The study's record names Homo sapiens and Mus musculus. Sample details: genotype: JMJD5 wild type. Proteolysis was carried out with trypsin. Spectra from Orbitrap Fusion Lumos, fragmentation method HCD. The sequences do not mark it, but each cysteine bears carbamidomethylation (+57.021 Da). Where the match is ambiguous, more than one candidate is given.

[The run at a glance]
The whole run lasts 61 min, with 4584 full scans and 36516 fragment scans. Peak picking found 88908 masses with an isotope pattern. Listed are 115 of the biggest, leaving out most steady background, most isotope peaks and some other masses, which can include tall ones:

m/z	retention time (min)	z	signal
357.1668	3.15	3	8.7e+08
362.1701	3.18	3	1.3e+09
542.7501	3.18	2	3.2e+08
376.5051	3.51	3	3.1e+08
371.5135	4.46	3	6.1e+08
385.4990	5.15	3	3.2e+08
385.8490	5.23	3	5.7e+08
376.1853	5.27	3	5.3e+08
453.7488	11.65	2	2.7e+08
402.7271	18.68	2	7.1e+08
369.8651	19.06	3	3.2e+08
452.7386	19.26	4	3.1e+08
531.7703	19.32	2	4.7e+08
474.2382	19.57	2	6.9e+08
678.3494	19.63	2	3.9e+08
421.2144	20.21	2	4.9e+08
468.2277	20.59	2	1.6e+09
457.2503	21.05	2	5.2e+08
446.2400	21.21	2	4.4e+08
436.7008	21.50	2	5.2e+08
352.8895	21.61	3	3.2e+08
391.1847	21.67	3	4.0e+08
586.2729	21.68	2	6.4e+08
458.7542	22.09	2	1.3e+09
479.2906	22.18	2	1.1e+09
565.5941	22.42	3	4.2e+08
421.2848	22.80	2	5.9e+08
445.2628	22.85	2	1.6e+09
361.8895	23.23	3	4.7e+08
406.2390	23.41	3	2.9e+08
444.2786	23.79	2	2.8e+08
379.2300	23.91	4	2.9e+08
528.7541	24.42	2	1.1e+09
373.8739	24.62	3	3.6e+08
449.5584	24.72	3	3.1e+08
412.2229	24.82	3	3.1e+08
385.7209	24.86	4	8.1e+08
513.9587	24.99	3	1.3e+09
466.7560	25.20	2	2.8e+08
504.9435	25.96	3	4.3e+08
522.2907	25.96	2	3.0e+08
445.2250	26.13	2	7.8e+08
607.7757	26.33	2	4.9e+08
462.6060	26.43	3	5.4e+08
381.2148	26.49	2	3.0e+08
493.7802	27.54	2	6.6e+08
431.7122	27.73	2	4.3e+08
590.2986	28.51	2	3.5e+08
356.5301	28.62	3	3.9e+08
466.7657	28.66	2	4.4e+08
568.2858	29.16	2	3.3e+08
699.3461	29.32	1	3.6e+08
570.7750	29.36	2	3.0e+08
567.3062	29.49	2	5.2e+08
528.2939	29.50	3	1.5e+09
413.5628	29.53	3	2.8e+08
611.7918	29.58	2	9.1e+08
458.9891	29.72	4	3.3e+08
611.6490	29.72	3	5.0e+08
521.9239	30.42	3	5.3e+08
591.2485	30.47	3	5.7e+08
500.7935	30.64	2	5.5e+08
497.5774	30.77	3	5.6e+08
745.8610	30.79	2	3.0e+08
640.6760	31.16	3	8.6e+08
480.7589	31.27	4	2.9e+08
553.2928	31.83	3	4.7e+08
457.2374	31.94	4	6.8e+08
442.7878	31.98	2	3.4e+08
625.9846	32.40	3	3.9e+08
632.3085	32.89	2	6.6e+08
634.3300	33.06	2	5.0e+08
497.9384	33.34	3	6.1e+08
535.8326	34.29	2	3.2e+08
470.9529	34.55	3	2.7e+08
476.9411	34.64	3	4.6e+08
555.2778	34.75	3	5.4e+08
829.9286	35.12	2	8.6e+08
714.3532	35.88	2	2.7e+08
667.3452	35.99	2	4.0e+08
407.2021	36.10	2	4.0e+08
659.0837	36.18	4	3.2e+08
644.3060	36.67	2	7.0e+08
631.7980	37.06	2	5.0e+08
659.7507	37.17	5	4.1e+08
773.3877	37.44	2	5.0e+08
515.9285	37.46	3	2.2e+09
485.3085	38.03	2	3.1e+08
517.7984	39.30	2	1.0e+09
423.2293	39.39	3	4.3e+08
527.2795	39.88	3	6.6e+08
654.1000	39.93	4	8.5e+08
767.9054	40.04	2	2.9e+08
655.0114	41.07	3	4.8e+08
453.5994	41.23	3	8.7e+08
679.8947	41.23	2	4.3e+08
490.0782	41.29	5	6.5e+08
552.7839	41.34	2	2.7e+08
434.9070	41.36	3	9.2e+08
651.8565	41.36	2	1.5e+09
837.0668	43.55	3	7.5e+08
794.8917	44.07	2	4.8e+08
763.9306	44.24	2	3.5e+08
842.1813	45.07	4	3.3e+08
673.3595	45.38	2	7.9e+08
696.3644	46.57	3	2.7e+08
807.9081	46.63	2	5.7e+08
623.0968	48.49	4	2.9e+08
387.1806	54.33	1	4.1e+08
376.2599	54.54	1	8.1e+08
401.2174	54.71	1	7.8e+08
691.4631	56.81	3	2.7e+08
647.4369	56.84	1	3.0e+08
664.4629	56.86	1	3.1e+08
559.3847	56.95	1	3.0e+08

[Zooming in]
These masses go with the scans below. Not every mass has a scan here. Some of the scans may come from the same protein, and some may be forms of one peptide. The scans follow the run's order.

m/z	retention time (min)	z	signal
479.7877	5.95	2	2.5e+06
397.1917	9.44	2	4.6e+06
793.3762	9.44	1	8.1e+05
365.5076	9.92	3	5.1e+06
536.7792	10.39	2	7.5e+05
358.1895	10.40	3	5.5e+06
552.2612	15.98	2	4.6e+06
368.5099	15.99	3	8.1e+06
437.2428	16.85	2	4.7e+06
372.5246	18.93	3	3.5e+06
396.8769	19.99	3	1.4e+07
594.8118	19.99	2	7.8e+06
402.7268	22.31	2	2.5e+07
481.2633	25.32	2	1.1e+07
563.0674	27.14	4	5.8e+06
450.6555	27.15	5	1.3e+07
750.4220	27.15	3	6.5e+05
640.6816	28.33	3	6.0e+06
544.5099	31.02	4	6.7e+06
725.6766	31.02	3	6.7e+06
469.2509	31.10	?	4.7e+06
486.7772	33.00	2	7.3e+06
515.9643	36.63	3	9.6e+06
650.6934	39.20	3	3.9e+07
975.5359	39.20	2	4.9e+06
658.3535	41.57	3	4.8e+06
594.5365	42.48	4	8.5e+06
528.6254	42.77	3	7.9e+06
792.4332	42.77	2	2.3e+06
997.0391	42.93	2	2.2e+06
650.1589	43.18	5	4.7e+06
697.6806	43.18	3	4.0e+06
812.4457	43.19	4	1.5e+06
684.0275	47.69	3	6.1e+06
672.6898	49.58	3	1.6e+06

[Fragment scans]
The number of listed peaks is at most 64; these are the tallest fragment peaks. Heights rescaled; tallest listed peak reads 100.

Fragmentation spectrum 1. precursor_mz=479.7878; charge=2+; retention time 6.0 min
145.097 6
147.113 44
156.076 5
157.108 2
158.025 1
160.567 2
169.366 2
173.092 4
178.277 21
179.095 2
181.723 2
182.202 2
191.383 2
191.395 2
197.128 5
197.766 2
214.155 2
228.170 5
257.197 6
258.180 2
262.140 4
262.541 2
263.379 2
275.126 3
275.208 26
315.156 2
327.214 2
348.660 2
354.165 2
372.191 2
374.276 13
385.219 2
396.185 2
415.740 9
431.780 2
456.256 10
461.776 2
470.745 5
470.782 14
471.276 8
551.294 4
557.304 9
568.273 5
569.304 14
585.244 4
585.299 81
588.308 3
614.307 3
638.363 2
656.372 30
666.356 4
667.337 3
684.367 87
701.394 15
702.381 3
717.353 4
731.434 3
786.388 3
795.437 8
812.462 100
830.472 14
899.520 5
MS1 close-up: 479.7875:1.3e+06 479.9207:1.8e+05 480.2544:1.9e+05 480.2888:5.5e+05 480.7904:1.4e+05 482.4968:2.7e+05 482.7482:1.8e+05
Best hit: RAVEEVKK (very high)
Identified fragments: [(147.113, "y1"), (228.170, "internal VK"), (257.197, "y2-H2O"), (258.180, "y2-NH3"), (275.208, "y2"), (327.214, "b3"), (374.276, "y3"), (456.256, "b4"), (470.782, "parent-H2O++"), (471.276, "parent-NH3++"), (557.304, "a5"), (568.273, "b5-NH3"), (585.299, "b5"), (656.372, "a6"), (666.356, "b6-H2O"), (667.337, "b6-NH3"), (684.367, "b6"), (731.434, "y6"), (795.437, "b7-NH3"), (812.462, "b7")]

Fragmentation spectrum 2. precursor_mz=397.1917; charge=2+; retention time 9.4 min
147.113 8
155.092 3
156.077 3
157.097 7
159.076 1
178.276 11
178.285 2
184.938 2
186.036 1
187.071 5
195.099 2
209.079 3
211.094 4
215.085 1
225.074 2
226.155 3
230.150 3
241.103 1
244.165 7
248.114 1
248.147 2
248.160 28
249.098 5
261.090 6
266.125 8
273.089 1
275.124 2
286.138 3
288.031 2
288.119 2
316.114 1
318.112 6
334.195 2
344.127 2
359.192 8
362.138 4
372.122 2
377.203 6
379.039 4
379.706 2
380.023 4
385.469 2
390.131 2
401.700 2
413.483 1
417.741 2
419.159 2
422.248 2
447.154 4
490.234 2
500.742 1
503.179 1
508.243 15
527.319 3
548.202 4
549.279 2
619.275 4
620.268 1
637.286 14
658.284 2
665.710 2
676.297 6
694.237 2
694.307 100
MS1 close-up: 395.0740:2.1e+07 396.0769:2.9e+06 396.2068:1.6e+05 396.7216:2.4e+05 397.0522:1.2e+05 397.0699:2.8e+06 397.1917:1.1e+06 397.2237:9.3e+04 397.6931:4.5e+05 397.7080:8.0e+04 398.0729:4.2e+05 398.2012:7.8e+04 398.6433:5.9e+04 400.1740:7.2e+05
Best hit: VGEMETK (very high)
Identified fragments: [(147.113, "y1"), (157.097, "b2"), (159.076, "internal GE-CO"), (187.071, "internal GE"), (230.150, "y2-H2O"), (248.160, "y2"), (261.090, "internal EM"), (286.138, "b3"), (318.112, "internal GEM"), (344.127, "internal MET-H2O"), (359.192, "y3-H2O"), (362.138, "internal MET"), (372.122, "internal EME-H2O"), (377.203, "y3"), (390.131, "internal EME"), (447.154, "internal GEME"), (490.234, "y4-H2O"), (508.243, "y4"), (619.275, "y5-H2O"), (637.286, "y5"), (676.297, "y6-H2O"), (694.307, "y6")]

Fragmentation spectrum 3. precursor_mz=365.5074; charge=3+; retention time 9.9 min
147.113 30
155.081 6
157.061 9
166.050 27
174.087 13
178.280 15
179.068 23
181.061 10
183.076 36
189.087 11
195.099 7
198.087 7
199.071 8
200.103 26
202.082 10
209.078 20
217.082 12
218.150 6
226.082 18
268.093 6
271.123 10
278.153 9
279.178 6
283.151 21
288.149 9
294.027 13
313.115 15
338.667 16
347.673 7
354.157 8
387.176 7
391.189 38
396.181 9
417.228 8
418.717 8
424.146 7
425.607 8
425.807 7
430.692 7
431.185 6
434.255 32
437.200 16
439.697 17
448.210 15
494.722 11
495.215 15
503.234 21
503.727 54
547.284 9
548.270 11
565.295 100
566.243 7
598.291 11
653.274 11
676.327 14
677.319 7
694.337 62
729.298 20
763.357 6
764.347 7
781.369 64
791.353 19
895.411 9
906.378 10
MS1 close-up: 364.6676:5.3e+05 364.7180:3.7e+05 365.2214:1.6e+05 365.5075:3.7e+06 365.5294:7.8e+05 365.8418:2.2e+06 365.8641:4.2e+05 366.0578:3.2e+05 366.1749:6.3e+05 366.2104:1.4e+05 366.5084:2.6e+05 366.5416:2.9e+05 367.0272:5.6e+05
Best hit: AQNSEMRMK (very high)
Identified fragments: [(147.113, "y1"), (174.087, "internal NS-CO"), (183.076, "b2-NH3"), (189.087, "internal SE-CO"), (199.071, "internal SE-H2O"), (200.103, "b2"), (202.082, "internal NS"), (217.082, "internal SE"), (278.153, "y2"), (283.151, "y4++"), (288.149, "internal MR"), (338.667, "y5-H2O++"), (347.673, "y5++"), (391.189, "y6++"), (417.228, "y3-NH3"), (434.255, "y3"), (439.697, "y7-NH3++"), (448.210, "y7++"), (503.234, "y8-H2O++"), (503.727, "y8-NH3++"), (547.284, "y4-H2O"), (548.270, "y4-NH3"), (565.295, "y4"), (676.327, "y5-H2O"), (694.337, "y5"), (763.357, "y6-H2O"), (764.347, "y6-NH3"), (781.369, "y6"), (895.411, "y7")]

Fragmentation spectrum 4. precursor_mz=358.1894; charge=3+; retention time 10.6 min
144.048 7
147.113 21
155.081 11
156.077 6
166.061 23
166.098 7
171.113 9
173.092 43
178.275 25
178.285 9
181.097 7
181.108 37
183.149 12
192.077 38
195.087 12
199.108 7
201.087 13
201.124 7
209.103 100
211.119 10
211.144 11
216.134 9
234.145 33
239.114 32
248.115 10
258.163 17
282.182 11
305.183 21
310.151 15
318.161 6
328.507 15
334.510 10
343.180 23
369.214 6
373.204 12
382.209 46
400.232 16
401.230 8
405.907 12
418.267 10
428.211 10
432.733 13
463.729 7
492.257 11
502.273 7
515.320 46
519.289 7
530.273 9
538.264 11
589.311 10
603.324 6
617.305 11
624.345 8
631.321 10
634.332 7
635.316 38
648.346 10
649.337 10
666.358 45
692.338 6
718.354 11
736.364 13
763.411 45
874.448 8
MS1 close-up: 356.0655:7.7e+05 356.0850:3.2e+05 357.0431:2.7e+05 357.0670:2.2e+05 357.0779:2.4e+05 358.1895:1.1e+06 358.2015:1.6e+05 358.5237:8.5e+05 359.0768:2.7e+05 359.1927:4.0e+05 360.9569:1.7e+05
Best hit: AHTPFRESK (very high)
Identified fragments: [(147.113, "y1"), (171.113, "internal TP-CO"), (173.092, "y3-H2O++"), (181.097, "internal TP-H2O"), (181.108, "a2"), (199.108, "internal TP"), (209.103, "b2"), (211.119, "internal HT-CO"), (216.134, "y2-H2O"), (234.145, "y2"), (239.114, "internal HT"), (310.151, "b3"), (334.510, "y8+++"), (373.204, "y6-H2O++"), (382.209, "y6++"), (401.230, "internal PFR"), (432.733, "y7++"), (463.729, "b8++"), (492.257, "y8-H2O++"), (519.289, "y4"), (530.273, "internal PFRE"), (617.305, "internal PFRES"), (648.346, "y5-H2O"), (649.337, "y5-NH3"), (666.358, "y5"), (763.411, "y6")]

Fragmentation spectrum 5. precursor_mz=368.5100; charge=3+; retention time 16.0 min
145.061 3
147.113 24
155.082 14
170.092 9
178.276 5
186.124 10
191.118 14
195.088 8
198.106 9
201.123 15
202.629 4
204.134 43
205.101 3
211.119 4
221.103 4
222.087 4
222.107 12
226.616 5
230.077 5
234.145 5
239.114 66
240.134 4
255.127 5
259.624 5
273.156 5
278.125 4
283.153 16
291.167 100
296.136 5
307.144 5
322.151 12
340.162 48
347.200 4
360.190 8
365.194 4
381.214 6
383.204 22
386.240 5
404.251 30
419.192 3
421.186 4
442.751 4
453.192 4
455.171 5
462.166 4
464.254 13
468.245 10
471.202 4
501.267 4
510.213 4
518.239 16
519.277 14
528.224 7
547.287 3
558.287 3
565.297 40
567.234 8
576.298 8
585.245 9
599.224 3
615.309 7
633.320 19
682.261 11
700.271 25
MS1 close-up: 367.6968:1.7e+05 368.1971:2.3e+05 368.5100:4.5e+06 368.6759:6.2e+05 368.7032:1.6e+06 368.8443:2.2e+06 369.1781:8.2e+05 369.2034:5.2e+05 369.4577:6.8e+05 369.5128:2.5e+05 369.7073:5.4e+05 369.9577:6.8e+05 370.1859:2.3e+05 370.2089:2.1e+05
Best hit: THTMGGDLSGK (very high)
Identified fragments: [(145.061, "internal SG"), (147.113, "y1"), (186.124, "y2-H2O"), (201.123, "internal LS"), (202.629, "y4++"), (204.134, "y2"), (211.119, "a2"), (221.103, "b2-H2O"), (230.077, "internal GGD"), (239.114, "b2"), (273.156, "y3-H2O"), (291.167, "y3"), (322.151, "b3-H2O"), (340.162, "b3"), (386.240, "y4-H2O"), (404.251, "y4"), (453.192, "b4-H2O"), (471.202, "b4"), (501.267, "y5-H2O"), (510.213, "b5-H2O"), (519.277, "y5"), (528.224, "b5"), (558.287, "y6-H2O"), (567.234, "b6-H2O"), (576.298, "y6"), (585.245, "b6"), (615.309, "y7-H2O"), (633.320, "y7"), (682.261, "b7-H2O"), (700.271, "b7")]

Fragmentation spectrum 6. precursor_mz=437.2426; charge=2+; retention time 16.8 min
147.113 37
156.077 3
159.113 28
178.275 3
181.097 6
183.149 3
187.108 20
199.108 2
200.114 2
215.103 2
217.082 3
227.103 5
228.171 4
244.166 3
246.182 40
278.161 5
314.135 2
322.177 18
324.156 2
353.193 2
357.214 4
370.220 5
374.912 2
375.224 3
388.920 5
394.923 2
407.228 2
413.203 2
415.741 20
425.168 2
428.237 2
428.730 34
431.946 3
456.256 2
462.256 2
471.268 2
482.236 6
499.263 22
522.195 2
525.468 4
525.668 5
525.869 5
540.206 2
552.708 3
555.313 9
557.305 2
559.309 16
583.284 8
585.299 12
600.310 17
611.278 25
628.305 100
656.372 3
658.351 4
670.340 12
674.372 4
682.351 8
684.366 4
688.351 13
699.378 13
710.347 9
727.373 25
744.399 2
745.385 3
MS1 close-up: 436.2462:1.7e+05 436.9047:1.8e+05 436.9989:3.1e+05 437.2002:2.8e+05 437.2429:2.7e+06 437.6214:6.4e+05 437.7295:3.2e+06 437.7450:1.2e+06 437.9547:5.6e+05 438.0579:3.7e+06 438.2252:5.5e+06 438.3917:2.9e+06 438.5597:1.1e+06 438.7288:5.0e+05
Best hit: [Carbamyl]-RAVEEVK (high)
Identified fragments: [(147.113, "y1"), (200.114, "b1"), (228.171, "y2-H2O"), (246.182, "y2"), (353.193, "b3-NH3"), (357.214, "y3-H2O"), (370.220, "b3"), (375.224, "y3"), (428.237, "parent-H2O++"), (428.730, "parent-NH3++"), (471.268, "a4"), (482.236, "b4-NH3"), (499.263, "b4"), (600.310, "a5"), (611.278, "b5-NH3"), (628.305, "b5"), (674.372, "y6"), (699.378, "a6"), (710.347, "b6-NH3"), (727.373, "b6")]

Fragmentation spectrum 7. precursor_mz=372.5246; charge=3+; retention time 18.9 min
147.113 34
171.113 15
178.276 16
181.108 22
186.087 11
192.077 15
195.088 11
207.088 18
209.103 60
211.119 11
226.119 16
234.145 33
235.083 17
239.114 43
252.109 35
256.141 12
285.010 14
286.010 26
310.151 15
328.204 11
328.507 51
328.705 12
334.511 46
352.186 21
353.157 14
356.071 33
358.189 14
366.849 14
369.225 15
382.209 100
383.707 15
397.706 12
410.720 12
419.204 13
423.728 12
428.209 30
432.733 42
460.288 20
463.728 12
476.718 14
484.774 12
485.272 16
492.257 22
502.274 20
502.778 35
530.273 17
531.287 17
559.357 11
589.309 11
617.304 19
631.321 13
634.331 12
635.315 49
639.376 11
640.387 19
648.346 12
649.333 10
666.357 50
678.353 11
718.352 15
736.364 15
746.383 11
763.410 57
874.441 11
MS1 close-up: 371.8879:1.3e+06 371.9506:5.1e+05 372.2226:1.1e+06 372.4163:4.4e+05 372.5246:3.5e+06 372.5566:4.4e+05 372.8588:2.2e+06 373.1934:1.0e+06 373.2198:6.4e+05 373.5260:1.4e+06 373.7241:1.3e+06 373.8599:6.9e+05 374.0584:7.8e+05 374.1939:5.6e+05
Compared with scan 4, the neutral mass is about 43.01 Da heavier. Shared peaks include scan 4's y1, y2, y5, y6, y6++, y7++ and y8+++. Shifted by that mass: that scan's b2 to 252.109, b3 to 353.157.
Best hit: [Carbamyl]-AHTPFRESK (high)
Identified fragments: [(147.113, "y1"), (234.145, "y2"), (252.109, "b2"), (334.511, "y8+++"), (353.157, "b3"), (366.849, "parent-NH3+++"), (382.209, "y6++"), (423.728, "y7-H2O++"), (432.733, "y7++"), (476.718, "b8-NH3++"), (492.257, "y8-H2O++"), (502.274, "internal TPFR"), (530.273, "internal PFRE"), (617.304, "internal PFRES"), (648.346, "y5-H2O"), (649.333, "y5-NH3"), (666.357, "y5"), (746.383, "y6-NH3"), (763.410, "y6")]

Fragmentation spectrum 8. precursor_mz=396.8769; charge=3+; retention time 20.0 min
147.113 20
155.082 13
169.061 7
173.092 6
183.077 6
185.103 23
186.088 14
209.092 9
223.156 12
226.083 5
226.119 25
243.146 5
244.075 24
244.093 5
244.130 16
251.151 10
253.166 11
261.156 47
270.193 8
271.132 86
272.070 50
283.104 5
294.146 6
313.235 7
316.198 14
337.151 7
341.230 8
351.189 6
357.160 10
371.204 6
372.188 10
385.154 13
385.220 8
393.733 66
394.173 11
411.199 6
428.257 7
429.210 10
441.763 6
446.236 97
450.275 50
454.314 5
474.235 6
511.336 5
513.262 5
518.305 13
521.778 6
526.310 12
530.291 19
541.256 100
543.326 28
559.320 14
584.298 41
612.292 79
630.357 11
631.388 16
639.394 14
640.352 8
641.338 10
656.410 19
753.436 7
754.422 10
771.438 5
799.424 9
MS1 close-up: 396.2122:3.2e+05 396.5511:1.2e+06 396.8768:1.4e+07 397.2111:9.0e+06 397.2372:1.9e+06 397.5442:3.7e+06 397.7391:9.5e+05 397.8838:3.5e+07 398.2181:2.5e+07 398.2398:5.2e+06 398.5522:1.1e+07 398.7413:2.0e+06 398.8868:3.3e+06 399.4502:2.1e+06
Best hit: ECIRALGQNK (very high)
Identified fragments: [(147.113, "y1"), (186.088, "internal GQ"), (243.146, "y2-H2O"), (244.130, "y2-NH3"), (261.156, "y2"), (270.193, "internal IR"), (271.132, "b4-H2O++"), (272.070, "b2-H2O"), (341.230, "internal IRA"), (371.204, "y3-H2O"), (372.188, "y3-NH3"), (385.154, "b3-H2O"), (385.220, "y7-NH3++"), (393.733, "y7++"), (429.210, "y4-NH3"), (441.763, "y8-NH3++"), (446.236, "y4"), (450.275, "y8++"), (454.314, "internal IRAL"), (521.778, "y9-NH3++"), (530.291, "y9++"), (541.256, "b4-H2O"), (559.320, "y5"), (612.292, "b5-H2O"), (630.357, "y6")]

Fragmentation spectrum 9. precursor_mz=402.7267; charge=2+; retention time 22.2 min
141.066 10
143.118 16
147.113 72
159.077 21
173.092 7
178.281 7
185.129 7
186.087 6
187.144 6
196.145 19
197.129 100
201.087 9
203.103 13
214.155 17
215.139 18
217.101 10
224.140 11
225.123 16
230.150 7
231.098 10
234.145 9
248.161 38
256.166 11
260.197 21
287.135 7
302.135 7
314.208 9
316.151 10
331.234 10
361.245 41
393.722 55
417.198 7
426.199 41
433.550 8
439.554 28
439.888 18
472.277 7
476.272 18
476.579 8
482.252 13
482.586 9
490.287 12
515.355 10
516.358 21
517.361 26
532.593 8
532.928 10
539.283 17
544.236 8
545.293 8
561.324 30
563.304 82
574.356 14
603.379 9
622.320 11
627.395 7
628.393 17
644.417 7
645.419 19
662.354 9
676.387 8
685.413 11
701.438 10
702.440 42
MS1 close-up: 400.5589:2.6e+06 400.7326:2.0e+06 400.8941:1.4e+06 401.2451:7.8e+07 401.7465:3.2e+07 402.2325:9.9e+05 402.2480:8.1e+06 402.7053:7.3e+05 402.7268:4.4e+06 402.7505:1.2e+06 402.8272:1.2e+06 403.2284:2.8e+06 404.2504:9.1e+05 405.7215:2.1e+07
Best hit: no confident match

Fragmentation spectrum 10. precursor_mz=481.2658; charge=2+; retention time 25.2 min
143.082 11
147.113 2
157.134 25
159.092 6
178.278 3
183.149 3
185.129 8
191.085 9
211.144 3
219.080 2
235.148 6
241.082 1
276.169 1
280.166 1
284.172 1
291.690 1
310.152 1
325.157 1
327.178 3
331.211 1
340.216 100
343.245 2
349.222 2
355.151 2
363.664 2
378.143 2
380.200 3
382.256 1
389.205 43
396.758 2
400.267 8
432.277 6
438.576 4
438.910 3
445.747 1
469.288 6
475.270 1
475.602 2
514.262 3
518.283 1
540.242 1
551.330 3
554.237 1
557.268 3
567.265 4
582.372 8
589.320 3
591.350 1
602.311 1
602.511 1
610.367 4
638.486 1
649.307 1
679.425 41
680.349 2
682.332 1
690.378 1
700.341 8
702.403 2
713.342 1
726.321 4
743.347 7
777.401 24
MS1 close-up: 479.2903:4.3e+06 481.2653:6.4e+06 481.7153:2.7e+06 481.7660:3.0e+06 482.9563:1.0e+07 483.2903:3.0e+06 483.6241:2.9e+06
Best hit: ALPLS[Phospho]PRK (very high)
Identified fragments: [(147.113, "y1"), (157.134, "a2"), (183.149, "internal LP-CO"), (185.129, "b2"), (211.144, "internal LP"), (235.148, "y4-H3PO4++"), (291.690, "y5-H3PO4++"), (340.216, "y6-H3PO4++"), (378.143, "internal PLS[Phospho]"), (380.200, "y6-H2O++"), (382.256, "y3-H2O"), (389.205, "y6++"), (396.758, "y7-H3PO4++"), (400.267, "y3"), (432.277, "parent-H3PO4++"), (445.747, "y7++"), (469.288, "y4-H3PO4"), (567.265, "y4"), (582.372, "y5-H3PO4"), (679.425, "y6-H3PO4"), (680.349, "y5"), (777.401, "y6")]

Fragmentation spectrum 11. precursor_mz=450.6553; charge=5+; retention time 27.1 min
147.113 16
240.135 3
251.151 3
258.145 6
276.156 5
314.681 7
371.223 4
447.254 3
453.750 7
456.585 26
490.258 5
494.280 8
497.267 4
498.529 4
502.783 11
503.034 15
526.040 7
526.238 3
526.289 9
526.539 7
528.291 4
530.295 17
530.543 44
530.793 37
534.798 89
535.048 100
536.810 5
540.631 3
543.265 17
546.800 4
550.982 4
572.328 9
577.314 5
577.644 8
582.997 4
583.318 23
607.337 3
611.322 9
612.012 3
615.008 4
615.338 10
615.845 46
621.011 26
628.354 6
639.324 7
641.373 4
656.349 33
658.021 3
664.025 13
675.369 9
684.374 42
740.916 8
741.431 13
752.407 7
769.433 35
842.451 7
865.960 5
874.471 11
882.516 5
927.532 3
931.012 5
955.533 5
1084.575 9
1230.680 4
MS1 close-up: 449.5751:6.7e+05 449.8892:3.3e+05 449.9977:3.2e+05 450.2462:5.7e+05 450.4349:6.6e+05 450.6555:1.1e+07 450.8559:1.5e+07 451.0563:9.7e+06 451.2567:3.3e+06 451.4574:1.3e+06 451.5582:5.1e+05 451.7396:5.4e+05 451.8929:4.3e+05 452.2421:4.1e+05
Best hit: IQRSNGLIHSANVRTVNLEK (very high)
Identified fragments: [(147.113, "y1"), (258.145, "y2-H2O"), (276.156, "y2"), (447.254, "parent-NH3^5"), (456.585, "y12+++"), (494.280, "y13+++"), (536.810, "y9++"), (550.982, "y15+++"), (572.328, "y10++"), (582.997, "b16+++"), (607.337, "y11-NH3++"), (615.845, "y11++"), (621.011, "b17+++"), (628.354, "a6"), (639.324, "b6-NH3"), (656.349, "b6"), (675.369, "y12-H2O++"), (684.374, "y12++"), (740.916, "y13++"), (752.407, "b7-NH3"), (769.433, "b7"), (874.471, "y16-NH3++"), (882.516, "b8"), (931.012, "b17++"), (1230.680, "y11")]

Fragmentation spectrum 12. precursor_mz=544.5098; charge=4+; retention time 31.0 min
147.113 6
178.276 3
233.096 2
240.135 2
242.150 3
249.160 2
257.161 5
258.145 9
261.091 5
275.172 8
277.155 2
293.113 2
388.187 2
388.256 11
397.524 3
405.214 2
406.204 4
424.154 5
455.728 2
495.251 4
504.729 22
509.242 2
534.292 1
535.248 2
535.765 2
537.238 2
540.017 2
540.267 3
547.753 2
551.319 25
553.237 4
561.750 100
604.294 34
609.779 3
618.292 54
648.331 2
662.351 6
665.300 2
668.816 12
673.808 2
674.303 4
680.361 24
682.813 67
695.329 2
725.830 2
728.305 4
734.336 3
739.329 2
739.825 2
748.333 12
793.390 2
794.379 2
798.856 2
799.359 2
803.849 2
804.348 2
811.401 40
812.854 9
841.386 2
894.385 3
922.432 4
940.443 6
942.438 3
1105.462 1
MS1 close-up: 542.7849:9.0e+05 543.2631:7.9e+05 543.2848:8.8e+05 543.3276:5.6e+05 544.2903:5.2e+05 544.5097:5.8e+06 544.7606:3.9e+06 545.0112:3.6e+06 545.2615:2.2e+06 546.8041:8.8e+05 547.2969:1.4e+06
Best hit: SSNRERYDNLEMEYLQK (very high)
Identified fragments: [(147.113, "y1"), (233.096, "internal EM-CO"), (242.150, "internal LQ"), (249.160, "internal YL-CO"), (257.161, "y2-H2O"), (258.145, "y2-NH3"), (261.091, "internal EM"), (275.172, "y2"), (277.155, "internal YL"), (293.113, "internal EY"), (388.256, "y3"), (405.214, "internal YLQ"), (406.204, "y6++"), (424.154, "internal MEY"), (504.729, "b8++"), (534.292, "y4-NH3"), (537.238, "internal MEYL"), (551.319, "y4"), (553.237, "b9-NH3++"), (561.750, "b9++"), (609.779, "b10-NH3++"), (618.292, "b10++"), (662.351, "y5-H2O"), (673.808, "b11-H2O++"), (674.303, "b11-NH3++"), (680.361, "y5"), (682.813, "b11++"), (739.329, "b12-H2O++"), (739.825, "b12-NH3++"), (748.333, "b12++"), (793.390, "y6-H2O"), (794.379, "y6-NH3"), (803.849, "b13-H2O++"), (804.348, "b13-NH3++"), (811.401, "y6"), (812.854, "b13++"), (894.385, "b14++"), (922.432, "y7-H2O"), (940.443, "y7"), (1105.462, "b9-NH3")]

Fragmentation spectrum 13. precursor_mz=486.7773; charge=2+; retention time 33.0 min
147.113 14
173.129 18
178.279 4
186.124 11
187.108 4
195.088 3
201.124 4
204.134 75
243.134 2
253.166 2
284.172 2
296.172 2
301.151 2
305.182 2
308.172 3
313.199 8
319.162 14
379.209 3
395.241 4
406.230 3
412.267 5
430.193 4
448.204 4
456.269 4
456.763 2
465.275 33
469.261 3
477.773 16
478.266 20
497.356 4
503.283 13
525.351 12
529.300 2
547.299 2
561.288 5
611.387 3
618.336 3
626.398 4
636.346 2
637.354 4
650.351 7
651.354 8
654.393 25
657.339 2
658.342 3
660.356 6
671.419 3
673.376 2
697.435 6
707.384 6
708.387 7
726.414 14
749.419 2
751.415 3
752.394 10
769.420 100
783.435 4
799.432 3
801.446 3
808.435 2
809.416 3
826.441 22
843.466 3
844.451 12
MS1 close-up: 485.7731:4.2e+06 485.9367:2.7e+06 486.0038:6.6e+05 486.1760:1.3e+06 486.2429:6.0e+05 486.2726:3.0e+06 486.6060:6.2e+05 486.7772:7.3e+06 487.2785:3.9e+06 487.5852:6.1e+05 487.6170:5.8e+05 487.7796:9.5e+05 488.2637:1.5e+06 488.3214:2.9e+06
Best hit: [Carbamyl]-LRVLEDGK (high)
Identified fragments: [(147.113, "y1"), (186.124, "y2-H2O"), (187.108, "y2-NH3"), (204.134, "y2"), (243.134, "internal LE"), (296.172, "b2-NH3"), (301.151, "y3-H2O"), (313.199, "b2"), (319.162, "y3"), (395.241, "b3-NH3"), (412.267, "b3"), (430.193, "y4-H2O"), (448.204, "y4"), (477.773, "parent-H2O++"), (478.266, "parent-NH3++"), (497.356, "a4"), (525.351, "b4"), (561.288, "y5"), (626.398, "a5"), (654.393, "b5"), (660.356, "y6"), (751.415, "b6-H2O"), (752.394, "b6-NH3"), (769.420, "b6"), (799.432, "y7-NH3"), (808.435, "b7-H2O"), (809.416, "b7-NH3"), (826.441, "b7")]

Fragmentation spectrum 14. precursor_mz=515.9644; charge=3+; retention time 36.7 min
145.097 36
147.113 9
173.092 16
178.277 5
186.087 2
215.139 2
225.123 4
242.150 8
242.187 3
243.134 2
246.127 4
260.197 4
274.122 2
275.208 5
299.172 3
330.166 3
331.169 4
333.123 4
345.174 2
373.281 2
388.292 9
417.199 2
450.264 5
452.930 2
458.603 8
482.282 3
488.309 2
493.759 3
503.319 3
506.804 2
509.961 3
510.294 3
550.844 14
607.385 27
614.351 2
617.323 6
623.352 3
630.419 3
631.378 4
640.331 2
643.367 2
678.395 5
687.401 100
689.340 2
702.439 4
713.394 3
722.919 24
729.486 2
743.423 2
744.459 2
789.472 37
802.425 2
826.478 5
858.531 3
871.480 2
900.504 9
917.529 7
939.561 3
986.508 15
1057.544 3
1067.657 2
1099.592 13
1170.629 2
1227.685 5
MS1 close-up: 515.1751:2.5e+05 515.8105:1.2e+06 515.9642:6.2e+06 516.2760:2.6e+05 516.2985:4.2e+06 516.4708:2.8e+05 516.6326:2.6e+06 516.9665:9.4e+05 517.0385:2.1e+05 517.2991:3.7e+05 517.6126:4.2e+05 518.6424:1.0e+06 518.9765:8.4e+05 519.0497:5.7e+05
Best hit: TACLSRILQDLKK (very high)
Identified fragments: [(145.097, "a2"), (147.113, "y1"), (173.092, "b2"), (242.150, "internal LQ"), (242.187, "internal LK"), (246.127, "internal CL-CO"), (274.122, "internal CL"), (275.208, "y2"), (333.123, "b3"), (345.174, "b6++"), (388.292, "y3"), (458.603, "y11+++"), (482.282, "y12+++"), (503.319, "y4"), (509.961, "parent-H2O+++"), (510.294, "parent-NH3+++"), (550.844, "y9++"), (607.385, "y10++"), (614.351, "y5-NH3"), (631.378, "y5"), (678.395, "y11-H2O++"), (687.401, "y11++"), (689.340, "b6"), (722.919, "y12++"), (744.459, "y6"), (802.425, "b7")]

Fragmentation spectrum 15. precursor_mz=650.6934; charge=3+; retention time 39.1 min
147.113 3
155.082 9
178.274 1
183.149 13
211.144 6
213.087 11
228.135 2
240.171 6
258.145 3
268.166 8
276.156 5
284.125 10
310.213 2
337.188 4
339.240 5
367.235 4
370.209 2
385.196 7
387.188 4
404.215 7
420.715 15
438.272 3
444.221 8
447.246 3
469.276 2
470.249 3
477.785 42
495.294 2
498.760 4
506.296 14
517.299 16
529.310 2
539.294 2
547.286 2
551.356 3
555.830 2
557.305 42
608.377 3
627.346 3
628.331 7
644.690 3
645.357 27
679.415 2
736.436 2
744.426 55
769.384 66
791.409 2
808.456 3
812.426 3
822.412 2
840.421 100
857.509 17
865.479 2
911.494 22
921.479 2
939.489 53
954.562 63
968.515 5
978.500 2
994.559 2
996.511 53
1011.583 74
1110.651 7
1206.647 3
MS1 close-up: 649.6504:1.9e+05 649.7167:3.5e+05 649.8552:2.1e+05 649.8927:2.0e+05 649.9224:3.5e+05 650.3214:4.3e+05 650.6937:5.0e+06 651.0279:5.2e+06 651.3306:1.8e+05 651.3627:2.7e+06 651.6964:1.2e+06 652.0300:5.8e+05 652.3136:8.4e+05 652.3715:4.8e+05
Best hit: RSAELPDAVGPIVQLQEK (very high)
Identified fragments: [(147.113, "y1"), (155.082, "internal GP"), (183.149, "internal LP-CO"), (211.144, "internal LP"), (213.087, "internal PD"), (228.135, "internal VQ"), (258.145, "y2-H2O"), (268.166, "internal GPI"), (276.156, "y2"), (284.125, "internal PDA"), (310.213, "internal PIV"), (367.235, "internal VGPI"), (370.209, "internal QLQ"), (385.196, "b7++"), (387.188, "y3-NH3"), (404.215, "y3"), (420.715, "b8++"), (438.272, "internal PIVQ"), (444.221, "b4"), (469.276, "y8-NH3++"), (470.249, "b9++"), (477.785, "y8++"), (498.760, "b10++"), (506.296, "y9++"), (517.299, "y4"), (529.310, "a5"), (539.294, "b5-H2O"), (547.286, "b11++"), (551.356, "internal PIVQL"), (555.830, "y10++"), (557.305, "b5"), (627.346, "y5-H2O"), (628.331, "y5-NH3"), (644.690, "parent-H2O+++"), (645.357, "y5"), (679.415, "internal PIVQLQ"), (744.426, "y6"), (769.384, "b7"), (812.426, "a8"), (822.412, "b8-H2O"), (840.421, "b8"), (857.509, "y7"), (911.494, "a9"), (921.479, "b9-H2O"), (939.489, "b9"), (954.562, "y8"), (968.515, "a10"), (978.500, "b10-H2O"), (994.559, "y9-NH3"), (996.511, "b10"), (1011.583, "y9"), (1110.651, "y10"), (1206.647, "b12")]

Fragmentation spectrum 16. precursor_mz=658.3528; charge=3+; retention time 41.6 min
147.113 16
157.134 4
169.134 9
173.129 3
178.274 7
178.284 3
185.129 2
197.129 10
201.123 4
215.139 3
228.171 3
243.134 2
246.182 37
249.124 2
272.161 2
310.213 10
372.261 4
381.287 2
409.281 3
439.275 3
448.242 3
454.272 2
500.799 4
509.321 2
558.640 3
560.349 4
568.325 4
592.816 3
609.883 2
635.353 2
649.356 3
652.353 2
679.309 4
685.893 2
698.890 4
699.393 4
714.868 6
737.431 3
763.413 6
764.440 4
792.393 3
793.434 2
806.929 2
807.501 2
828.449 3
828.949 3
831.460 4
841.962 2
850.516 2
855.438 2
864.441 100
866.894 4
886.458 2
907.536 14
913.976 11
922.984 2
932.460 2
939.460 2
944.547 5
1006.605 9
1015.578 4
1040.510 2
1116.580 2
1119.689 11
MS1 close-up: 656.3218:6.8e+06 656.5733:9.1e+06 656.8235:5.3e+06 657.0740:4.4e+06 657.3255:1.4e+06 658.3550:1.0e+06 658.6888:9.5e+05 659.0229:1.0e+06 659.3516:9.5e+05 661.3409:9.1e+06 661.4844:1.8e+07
Best hit: ALDVCRRAIEIVESDVK (very high)
Identified fragments: [(147.113, "y1"), (157.134, "a2"), (185.129, "b2"), (215.139, "internal IE-CO"), (228.171, "y2-H2O"), (243.134, "internal IE"), (246.182, "y2"), (272.161, "a3"), (448.242, "y4"), (558.640, "y14+++"), (592.816, "b10++"), (649.356, "b11++"), (652.353, "parent-H2O+++"), (698.890, "b12++"), (699.393, "y12-NH3++"), (763.413, "b13++"), (806.929, "b14++"), (828.449, "y14-H2O++"), (828.949, "y14-NH3++"), (855.438, "b15-H2O++"), (864.441, "b15++"), (886.458, "y15-NH3++"), (913.976, "b16++")]
Likely also present: EFTFLMENASK/2 at m/z 658.81, with y6 679.309, y7 792.393, y8 939.460, y9 1040.510

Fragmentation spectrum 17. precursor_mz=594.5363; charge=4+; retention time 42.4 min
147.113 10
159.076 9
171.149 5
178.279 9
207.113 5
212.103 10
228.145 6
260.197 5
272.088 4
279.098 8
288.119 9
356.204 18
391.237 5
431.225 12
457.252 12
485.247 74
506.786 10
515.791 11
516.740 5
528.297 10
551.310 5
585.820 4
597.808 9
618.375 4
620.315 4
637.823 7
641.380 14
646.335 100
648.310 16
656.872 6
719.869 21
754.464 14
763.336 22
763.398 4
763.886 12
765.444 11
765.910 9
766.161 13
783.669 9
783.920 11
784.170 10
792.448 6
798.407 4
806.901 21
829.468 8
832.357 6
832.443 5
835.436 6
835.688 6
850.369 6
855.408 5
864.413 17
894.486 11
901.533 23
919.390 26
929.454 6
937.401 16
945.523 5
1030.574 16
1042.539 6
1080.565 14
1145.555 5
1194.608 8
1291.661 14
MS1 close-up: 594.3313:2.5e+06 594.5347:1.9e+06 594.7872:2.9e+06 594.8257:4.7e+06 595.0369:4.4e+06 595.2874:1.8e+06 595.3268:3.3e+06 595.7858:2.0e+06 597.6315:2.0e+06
Best hit: RAQEYDSSFPNWEFARMIK (very high)
Identified fragments: [(147.113, "y1"), (212.103, "internal PN"), (228.145, "b2"), (260.197, "y2"), (279.098, "internal YD"), (356.204, "b3"), (391.237, "y3"), (431.225, "y10+++"), (457.252, "a4"), (485.247, "b4"), (597.808, "y9++"), (618.375, "y5"), (620.315, "a5"), (637.823, "y10-NH3++"), (646.335, "y10++"), (648.310, "b5"), (719.869, "y11++"), (763.336, "b6"), (765.444, "y6"), (806.901, "y13++"), (832.357, "b7-H2O"), (850.369, "b7"), (855.408, "y14-H2O++"), (864.413, "y14++"), (894.486, "y7"), (919.390, "b8-H2O"), (937.401, "b8"), (1080.565, "y8"), (1194.608, "y9"), (1291.661, "y10")]

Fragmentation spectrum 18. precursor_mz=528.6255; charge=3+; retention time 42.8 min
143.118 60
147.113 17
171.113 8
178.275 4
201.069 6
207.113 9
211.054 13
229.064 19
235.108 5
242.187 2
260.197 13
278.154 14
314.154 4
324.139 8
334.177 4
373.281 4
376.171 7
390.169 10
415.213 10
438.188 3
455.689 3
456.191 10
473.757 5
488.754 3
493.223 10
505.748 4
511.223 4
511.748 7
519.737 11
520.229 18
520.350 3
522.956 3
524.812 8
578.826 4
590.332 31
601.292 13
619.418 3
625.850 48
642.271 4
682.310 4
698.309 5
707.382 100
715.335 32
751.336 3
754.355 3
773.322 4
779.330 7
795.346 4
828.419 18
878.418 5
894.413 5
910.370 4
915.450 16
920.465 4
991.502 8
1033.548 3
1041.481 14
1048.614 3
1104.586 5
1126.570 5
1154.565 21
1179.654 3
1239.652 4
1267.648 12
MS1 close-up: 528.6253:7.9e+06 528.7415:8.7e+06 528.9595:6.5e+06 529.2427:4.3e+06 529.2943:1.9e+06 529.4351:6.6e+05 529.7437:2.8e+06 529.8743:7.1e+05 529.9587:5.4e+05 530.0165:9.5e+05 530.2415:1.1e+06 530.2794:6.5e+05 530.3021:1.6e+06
Best hit: GIYAMASRDVFLLK (very high)
Identified fragments: [(143.118, "a2"), (147.113, "y1"), (171.113, "b2"), (207.113, "internal YA-CO"), (235.108, "internal YA"), (242.187, "y2-H2O"), (260.197, "y2"), (334.177, "b3"), (373.281, "y3"), (520.350, "y4"), (524.812, "y9++"), (590.332, "y10++"), (619.418, "y5"), (625.850, "y11++"), (707.382, "y12++"), (1048.614, "y9"), (1179.654, "y10")]

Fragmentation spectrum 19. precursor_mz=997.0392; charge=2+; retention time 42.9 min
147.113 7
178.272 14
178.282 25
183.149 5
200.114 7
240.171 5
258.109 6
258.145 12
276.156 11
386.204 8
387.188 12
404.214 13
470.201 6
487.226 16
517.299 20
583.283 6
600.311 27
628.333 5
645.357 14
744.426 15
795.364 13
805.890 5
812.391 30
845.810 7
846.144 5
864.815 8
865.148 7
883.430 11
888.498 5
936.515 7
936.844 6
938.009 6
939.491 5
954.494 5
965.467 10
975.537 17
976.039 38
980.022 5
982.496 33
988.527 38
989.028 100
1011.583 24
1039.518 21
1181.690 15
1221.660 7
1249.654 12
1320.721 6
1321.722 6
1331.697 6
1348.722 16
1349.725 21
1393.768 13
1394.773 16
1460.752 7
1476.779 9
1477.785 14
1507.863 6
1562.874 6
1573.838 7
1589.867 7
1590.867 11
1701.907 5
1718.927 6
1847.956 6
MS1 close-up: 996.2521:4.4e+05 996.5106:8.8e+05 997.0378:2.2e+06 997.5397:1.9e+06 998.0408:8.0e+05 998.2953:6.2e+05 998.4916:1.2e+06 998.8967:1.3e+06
Relative to scan 15, the neutral mass is about 43.01 Da heavier. Shared peaks include that scan's y1, y2, y3, y4, y5, y6 and y9. Shifted by that mass: that scan's b4 to 487.226, b5 to 600.311, b7 to 812.391, b8 to 883.430, b9 to 982.496.
Best hit: [Carbamyl]-RSAELPDAVGPIVQLQEK (high)
Identified fragments: [(147.113, "y1"), (200.114, "b1"), (258.109, "internal QE"), (258.145, "y2-H2O"), (276.156, "y2"), (386.204, "y3-H2O"), (387.188, "y3-NH3"), (404.214, "y3"), (470.201, "b4-NH3"), (487.226, "b4"), (517.299, "y4"), (583.283, "b5-NH3"), (600.311, "b5"), (628.333, "y5-NH3"), (645.357, "y5"), (744.426, "y6"), (795.364, "b7-NH3"), (812.391, "b7"), (883.430, "b8"), (965.467, "b9-NH3"), (982.496, "b9"), (988.527, "parent-NH3++"), (1011.583, "y9"), (1039.518, "b10"), (1181.690, "y11"), (1221.660, "a12"), (1249.654, "b12"), (1320.721, "a13"), (1321.722, "a13 13C"), (1331.697, "b13-NH3"), (1348.722, "b13"), (1349.725, "b13 13C"), (1393.768, "y13"), (1394.773, "y13 13C"), (1476.779, "b14"), (1477.785, "b14 13C"), (1589.867, "b15"), (1590.867, "b15 13C")]

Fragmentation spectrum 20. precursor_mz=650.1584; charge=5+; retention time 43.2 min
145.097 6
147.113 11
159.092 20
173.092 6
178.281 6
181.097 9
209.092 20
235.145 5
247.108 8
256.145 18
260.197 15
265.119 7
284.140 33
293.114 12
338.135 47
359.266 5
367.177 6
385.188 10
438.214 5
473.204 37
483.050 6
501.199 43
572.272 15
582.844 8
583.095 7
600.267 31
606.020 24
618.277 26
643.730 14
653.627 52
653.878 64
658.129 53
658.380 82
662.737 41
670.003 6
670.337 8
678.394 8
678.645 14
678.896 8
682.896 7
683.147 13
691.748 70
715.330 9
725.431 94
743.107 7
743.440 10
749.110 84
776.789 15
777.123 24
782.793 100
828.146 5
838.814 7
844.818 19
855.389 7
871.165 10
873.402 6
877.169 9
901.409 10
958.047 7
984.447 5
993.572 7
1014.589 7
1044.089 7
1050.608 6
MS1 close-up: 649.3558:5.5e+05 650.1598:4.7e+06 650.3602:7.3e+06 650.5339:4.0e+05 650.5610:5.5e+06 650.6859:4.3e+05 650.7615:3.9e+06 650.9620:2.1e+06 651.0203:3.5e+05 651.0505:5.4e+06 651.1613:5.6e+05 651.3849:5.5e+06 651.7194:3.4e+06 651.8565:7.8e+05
Best hit: EPEYVPWTATSGPGGIRTVIIRQHEIVLK (high)
Identified fragments: [(145.097, "internal TA-CO"), (147.113, "y1"), (159.092, "immonium W"), (173.092, "internal TA"), (209.092, "b2-H2O"), (256.145, "internal PW-CO"), (260.197, "y2"), (265.119, "internal EY-CO"), (284.140, "internal PW"), (293.114, "internal EY"), (338.135, "b3-H2O"), (359.266, "y3"), (367.177, "internal PWT-H2O"), (385.188, "internal PWT"), (501.199, "b4-H2O"), (600.267, "b5-H2O"), (618.277, "b5"), (643.730, "y17+++"), (662.737, "y18+++"), (691.748, "y19+++"), (715.330, "b6"), (725.431, "y20+++"), (749.110, "y21+++"), (782.793, "y22+++"), (844.818, "y23+++"), (877.169, "y24+++"), (901.409, "b7"), (984.447, "b8-H2O")]

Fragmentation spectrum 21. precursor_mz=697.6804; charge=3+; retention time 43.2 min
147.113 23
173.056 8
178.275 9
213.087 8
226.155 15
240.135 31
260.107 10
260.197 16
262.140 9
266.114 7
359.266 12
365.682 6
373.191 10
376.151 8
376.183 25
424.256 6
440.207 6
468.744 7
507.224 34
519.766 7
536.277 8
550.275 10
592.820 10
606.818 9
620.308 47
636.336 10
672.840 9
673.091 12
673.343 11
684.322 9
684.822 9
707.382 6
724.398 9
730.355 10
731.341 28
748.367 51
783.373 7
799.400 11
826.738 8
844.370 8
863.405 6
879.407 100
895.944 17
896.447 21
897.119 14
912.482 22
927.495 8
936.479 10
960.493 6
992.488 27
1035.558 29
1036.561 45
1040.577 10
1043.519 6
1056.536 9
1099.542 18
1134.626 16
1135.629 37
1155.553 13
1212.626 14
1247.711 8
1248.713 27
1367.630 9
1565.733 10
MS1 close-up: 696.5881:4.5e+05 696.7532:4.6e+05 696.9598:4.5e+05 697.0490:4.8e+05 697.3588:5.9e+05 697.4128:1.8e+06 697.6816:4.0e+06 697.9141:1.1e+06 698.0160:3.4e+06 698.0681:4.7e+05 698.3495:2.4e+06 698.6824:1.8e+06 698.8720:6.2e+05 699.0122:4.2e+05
Best hit: [Carbamyl]-EKPKPTPDYLMQLMNDK (moderate)
Identified fragments: [(147.113, "y1"), (173.056, "b1"), (213.087, "internal PD"), (226.155, "internal KP"), (260.107, "internal MQ"), (262.140, "y2"), (365.682, "y6-H2O++"), (373.191, "internal LMQ"), (376.151, "internal PDY"), (376.183, "y3"), (424.256, "internal PKPT"), (440.207, "y7++"), (468.744, "b8++"), (507.224, "y4"), (550.275, "b9++"), (606.818, "b10++"), (620.308, "y5"), (636.336, "internal PKPTPD"), (684.322, "y11++"), (684.822, "y11++ 13C"), (724.398, "b6"), (730.355, "y6-H2O"), (731.341, "y6-NH3"), (748.367, "y6"), (783.373, "y13++"), (879.407, "y7"), (895.944, "y15++"), (896.447, "y15++ 13C"), (936.479, "b8"), (992.488, "y8"), (1099.542, "b9"), (1155.553, "y9"), (1212.626, "b10"), (1367.630, "y11"), (1565.733, "y13")]

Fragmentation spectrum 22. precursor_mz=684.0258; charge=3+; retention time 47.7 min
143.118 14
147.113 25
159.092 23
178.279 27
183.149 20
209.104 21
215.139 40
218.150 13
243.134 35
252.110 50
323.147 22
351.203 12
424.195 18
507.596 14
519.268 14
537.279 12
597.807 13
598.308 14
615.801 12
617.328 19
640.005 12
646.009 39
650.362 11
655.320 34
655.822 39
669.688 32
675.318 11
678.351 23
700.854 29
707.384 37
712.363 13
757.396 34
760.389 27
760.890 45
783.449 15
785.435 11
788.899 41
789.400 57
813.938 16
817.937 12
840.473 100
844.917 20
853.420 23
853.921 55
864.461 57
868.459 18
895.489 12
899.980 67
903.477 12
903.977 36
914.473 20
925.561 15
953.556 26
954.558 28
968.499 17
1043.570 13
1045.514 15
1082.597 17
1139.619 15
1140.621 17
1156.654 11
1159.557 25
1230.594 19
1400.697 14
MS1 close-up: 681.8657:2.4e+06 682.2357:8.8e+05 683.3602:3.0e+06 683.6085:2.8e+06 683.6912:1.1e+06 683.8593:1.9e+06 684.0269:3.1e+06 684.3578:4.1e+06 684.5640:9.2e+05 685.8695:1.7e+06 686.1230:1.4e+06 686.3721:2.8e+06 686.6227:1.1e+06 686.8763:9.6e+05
Best hit: [Carbamyl]-AHATLLGLANMETRYFAK (high)
Identified fragments: [(147.113, "y1"), (218.150, "y2"), (252.110, "b2"), (323.147, "b3"), (424.195, "b4"), (519.268, "b5-H2O"), (537.279, "b5"), (615.801, "y10++"), (646.009, "y17+++"), (650.362, "b6"), (678.351, "parent-NH3+++"), (700.854, "y12++"), (707.384, "b7"), (757.396, "y13++"), (785.435, "y6"), (813.938, "y14++"), (864.461, "y15++"), (899.980, "y16++"), (914.473, "y7"), (1045.514, "y8"), (1159.557, "y9"), (1230.594, "y10"), (1400.697, "y12")]

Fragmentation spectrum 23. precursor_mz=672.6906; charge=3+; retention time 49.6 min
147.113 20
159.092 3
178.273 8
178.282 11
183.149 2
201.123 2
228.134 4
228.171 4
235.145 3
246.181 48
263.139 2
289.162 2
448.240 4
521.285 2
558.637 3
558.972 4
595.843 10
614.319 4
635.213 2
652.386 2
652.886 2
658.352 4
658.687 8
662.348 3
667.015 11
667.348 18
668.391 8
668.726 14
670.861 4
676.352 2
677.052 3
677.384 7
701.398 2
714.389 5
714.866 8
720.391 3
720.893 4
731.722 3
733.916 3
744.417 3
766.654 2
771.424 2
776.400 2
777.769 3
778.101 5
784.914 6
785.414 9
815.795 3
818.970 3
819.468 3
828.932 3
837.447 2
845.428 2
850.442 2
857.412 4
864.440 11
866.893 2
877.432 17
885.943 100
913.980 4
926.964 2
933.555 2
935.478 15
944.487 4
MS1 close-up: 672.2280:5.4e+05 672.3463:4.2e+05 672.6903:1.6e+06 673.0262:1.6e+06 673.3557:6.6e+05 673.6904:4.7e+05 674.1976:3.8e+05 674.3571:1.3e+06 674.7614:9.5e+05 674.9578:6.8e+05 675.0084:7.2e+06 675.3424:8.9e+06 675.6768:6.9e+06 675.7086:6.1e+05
Compared with scan 16, this peptide measures about 43.01 Da heavier. Shared peaks include scan 16's y1, y2, y4 and y14+++. Shifted by that mass, divided by the ion's charge: that scan's b10++ to 614.319, b11++ to 670.861, b12++ to 720.391, b13++ to 784.914, b15++ to 885.943.
Best hit: [Carbamyl]-ALDVCRRAIEIVESDVK (high)
Identified fragments: [(147.113, "y1"), (228.134, "b2"), (228.171, "y2-H2O"), (246.181, "y2"), (448.240, "y4"), (558.637, "y14+++"), (558.972, "y14+++ 13C"), (614.319, "b10++"), (662.348, "b11-NH3++"), (667.015, "parent-NH3+++"), (667.348, "parent-NH3+++ 13C"), (670.861, "b11++"), (676.352, "y6"), (720.391, "b12++"), (720.893, "b12++ 13C"), (771.424, "y7-H2O"), (776.400, "b13-NH3++"), (784.914, "b13++"), (785.414, "b13++ 13C"), (837.447, "y14++"), (877.432, "b15-NH3++"), (885.943, "b15++"), (926.964, "b16-NH3++"), (935.478, "b16++")]

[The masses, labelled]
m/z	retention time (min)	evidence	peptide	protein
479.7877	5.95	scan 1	RAVEEVKK	QKI
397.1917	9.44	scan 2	VGEMETK	QKI
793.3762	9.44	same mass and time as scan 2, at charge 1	VGEMETK	QKI
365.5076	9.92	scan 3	AQNSEMRMK	KIF2C
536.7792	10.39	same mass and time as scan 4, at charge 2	AHTPFRESK	KIF2C
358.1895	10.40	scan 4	AHTPFRESK	KIF2C
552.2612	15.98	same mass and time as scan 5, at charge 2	THTMGGDLSGK	KIF2C
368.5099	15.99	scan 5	THTMGGDLSGK	KIF2C
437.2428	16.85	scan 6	[Carbamyl]-RAVEEVK	QKI (or a close relative)
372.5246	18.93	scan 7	[Carbamyl]-AHTPFRESK	KIF2C
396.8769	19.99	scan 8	ECIRALGQNK	KIF2C
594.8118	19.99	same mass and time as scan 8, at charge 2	ECIRALGQNK	KIF2C
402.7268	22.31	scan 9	not assigned	-
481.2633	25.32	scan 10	ALPLS[Phospho]PRK	CDC6
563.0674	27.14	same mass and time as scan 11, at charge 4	IQRSNGLIHSANVRTVNLEK	KIF2C
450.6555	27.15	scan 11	IQRSNGLIHSANVRTVNLEK	KIF2C
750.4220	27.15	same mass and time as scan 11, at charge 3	IQRSNGLIHSANVRTVNLEK	KIF2C
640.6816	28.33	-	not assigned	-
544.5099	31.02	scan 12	SSNRERYDNLEMEYLQK	NUP133
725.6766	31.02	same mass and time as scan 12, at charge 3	SSNRERYDNLEMEYLQK	NUP133
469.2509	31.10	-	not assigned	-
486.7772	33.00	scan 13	[Carbamyl]-LRVLEDGK	KIF2C (or a close relative)
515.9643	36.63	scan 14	TACLSRILQDLKK	CDC6
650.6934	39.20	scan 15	RSAELPDAVGPIVQLQEK	QKI
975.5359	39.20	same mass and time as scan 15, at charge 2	RSAELPDAVGPIVQLQEK	QKI
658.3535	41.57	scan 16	ALDVCRRAIEIVESDVK	CDC6
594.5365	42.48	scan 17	RAQEYDSSFPNWEFARMIK	KIF2C
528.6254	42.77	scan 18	GIYAMASRDVFLLK	KIF2C
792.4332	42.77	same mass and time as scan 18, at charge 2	GIYAMASRDVFLLK	KIF2C
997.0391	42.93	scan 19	[Carbamyl]-RSAELPDAVGPIVQLQEK	QKI
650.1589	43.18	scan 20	EPEYVPWTATSGPGGIRTVIIRQHEIVLK	NUP133
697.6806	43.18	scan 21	[Carbamyl]-EKPKPTPDYLMQLMNDK (uncertain)	QKI, if the peptide is right
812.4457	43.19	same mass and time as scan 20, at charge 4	EPEYVPWTATSGPGGIRTVIIRQHEIVLK	NUP133
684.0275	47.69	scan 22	[Carbamyl]-AHATLLGLANMETRYFAK	NUP133
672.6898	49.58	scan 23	[Carbamyl]-ALDVCRRAIEIVESDVK	CDC6

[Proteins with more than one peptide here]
- Scans 1, 2, 6, 15 and 19: 4 peptides of KH domain-containing RNA-binding protein QKI (QKI, Q96PU8). These scans cover residues 2-8, 68-85 and 170-177 of its 341 residues. 1 of the peptides could also come from a close relative. Scan 21 may belong here too.
- Scans 3, 4, 5, 7, 8, 11, 13, 17 and 18: 8 peptides of Kinesin-like protein KIF2C (KIF2C, Q99661). These scans cover residues 19-38, 210-237, 355-365, 372-385, 419-426 and 525-543 of its 725 residues. 1 of the peptides could also come from a close relative.
- Scans 10, 14, 16 and 23: 3 peptides of Cell division control protein 6 homolog (CDC6, Q99741). These scans cover residues 50-57, 209-221 and 390-406 of its 560 residues.
- Scans 12, 20 and 22: 3 peptides of Nuclear pore complex protein Nup133 (NUP133, Q8WUM0). These scans cover residues 759-787, 826-842 and 949-966 of its 1156 residues.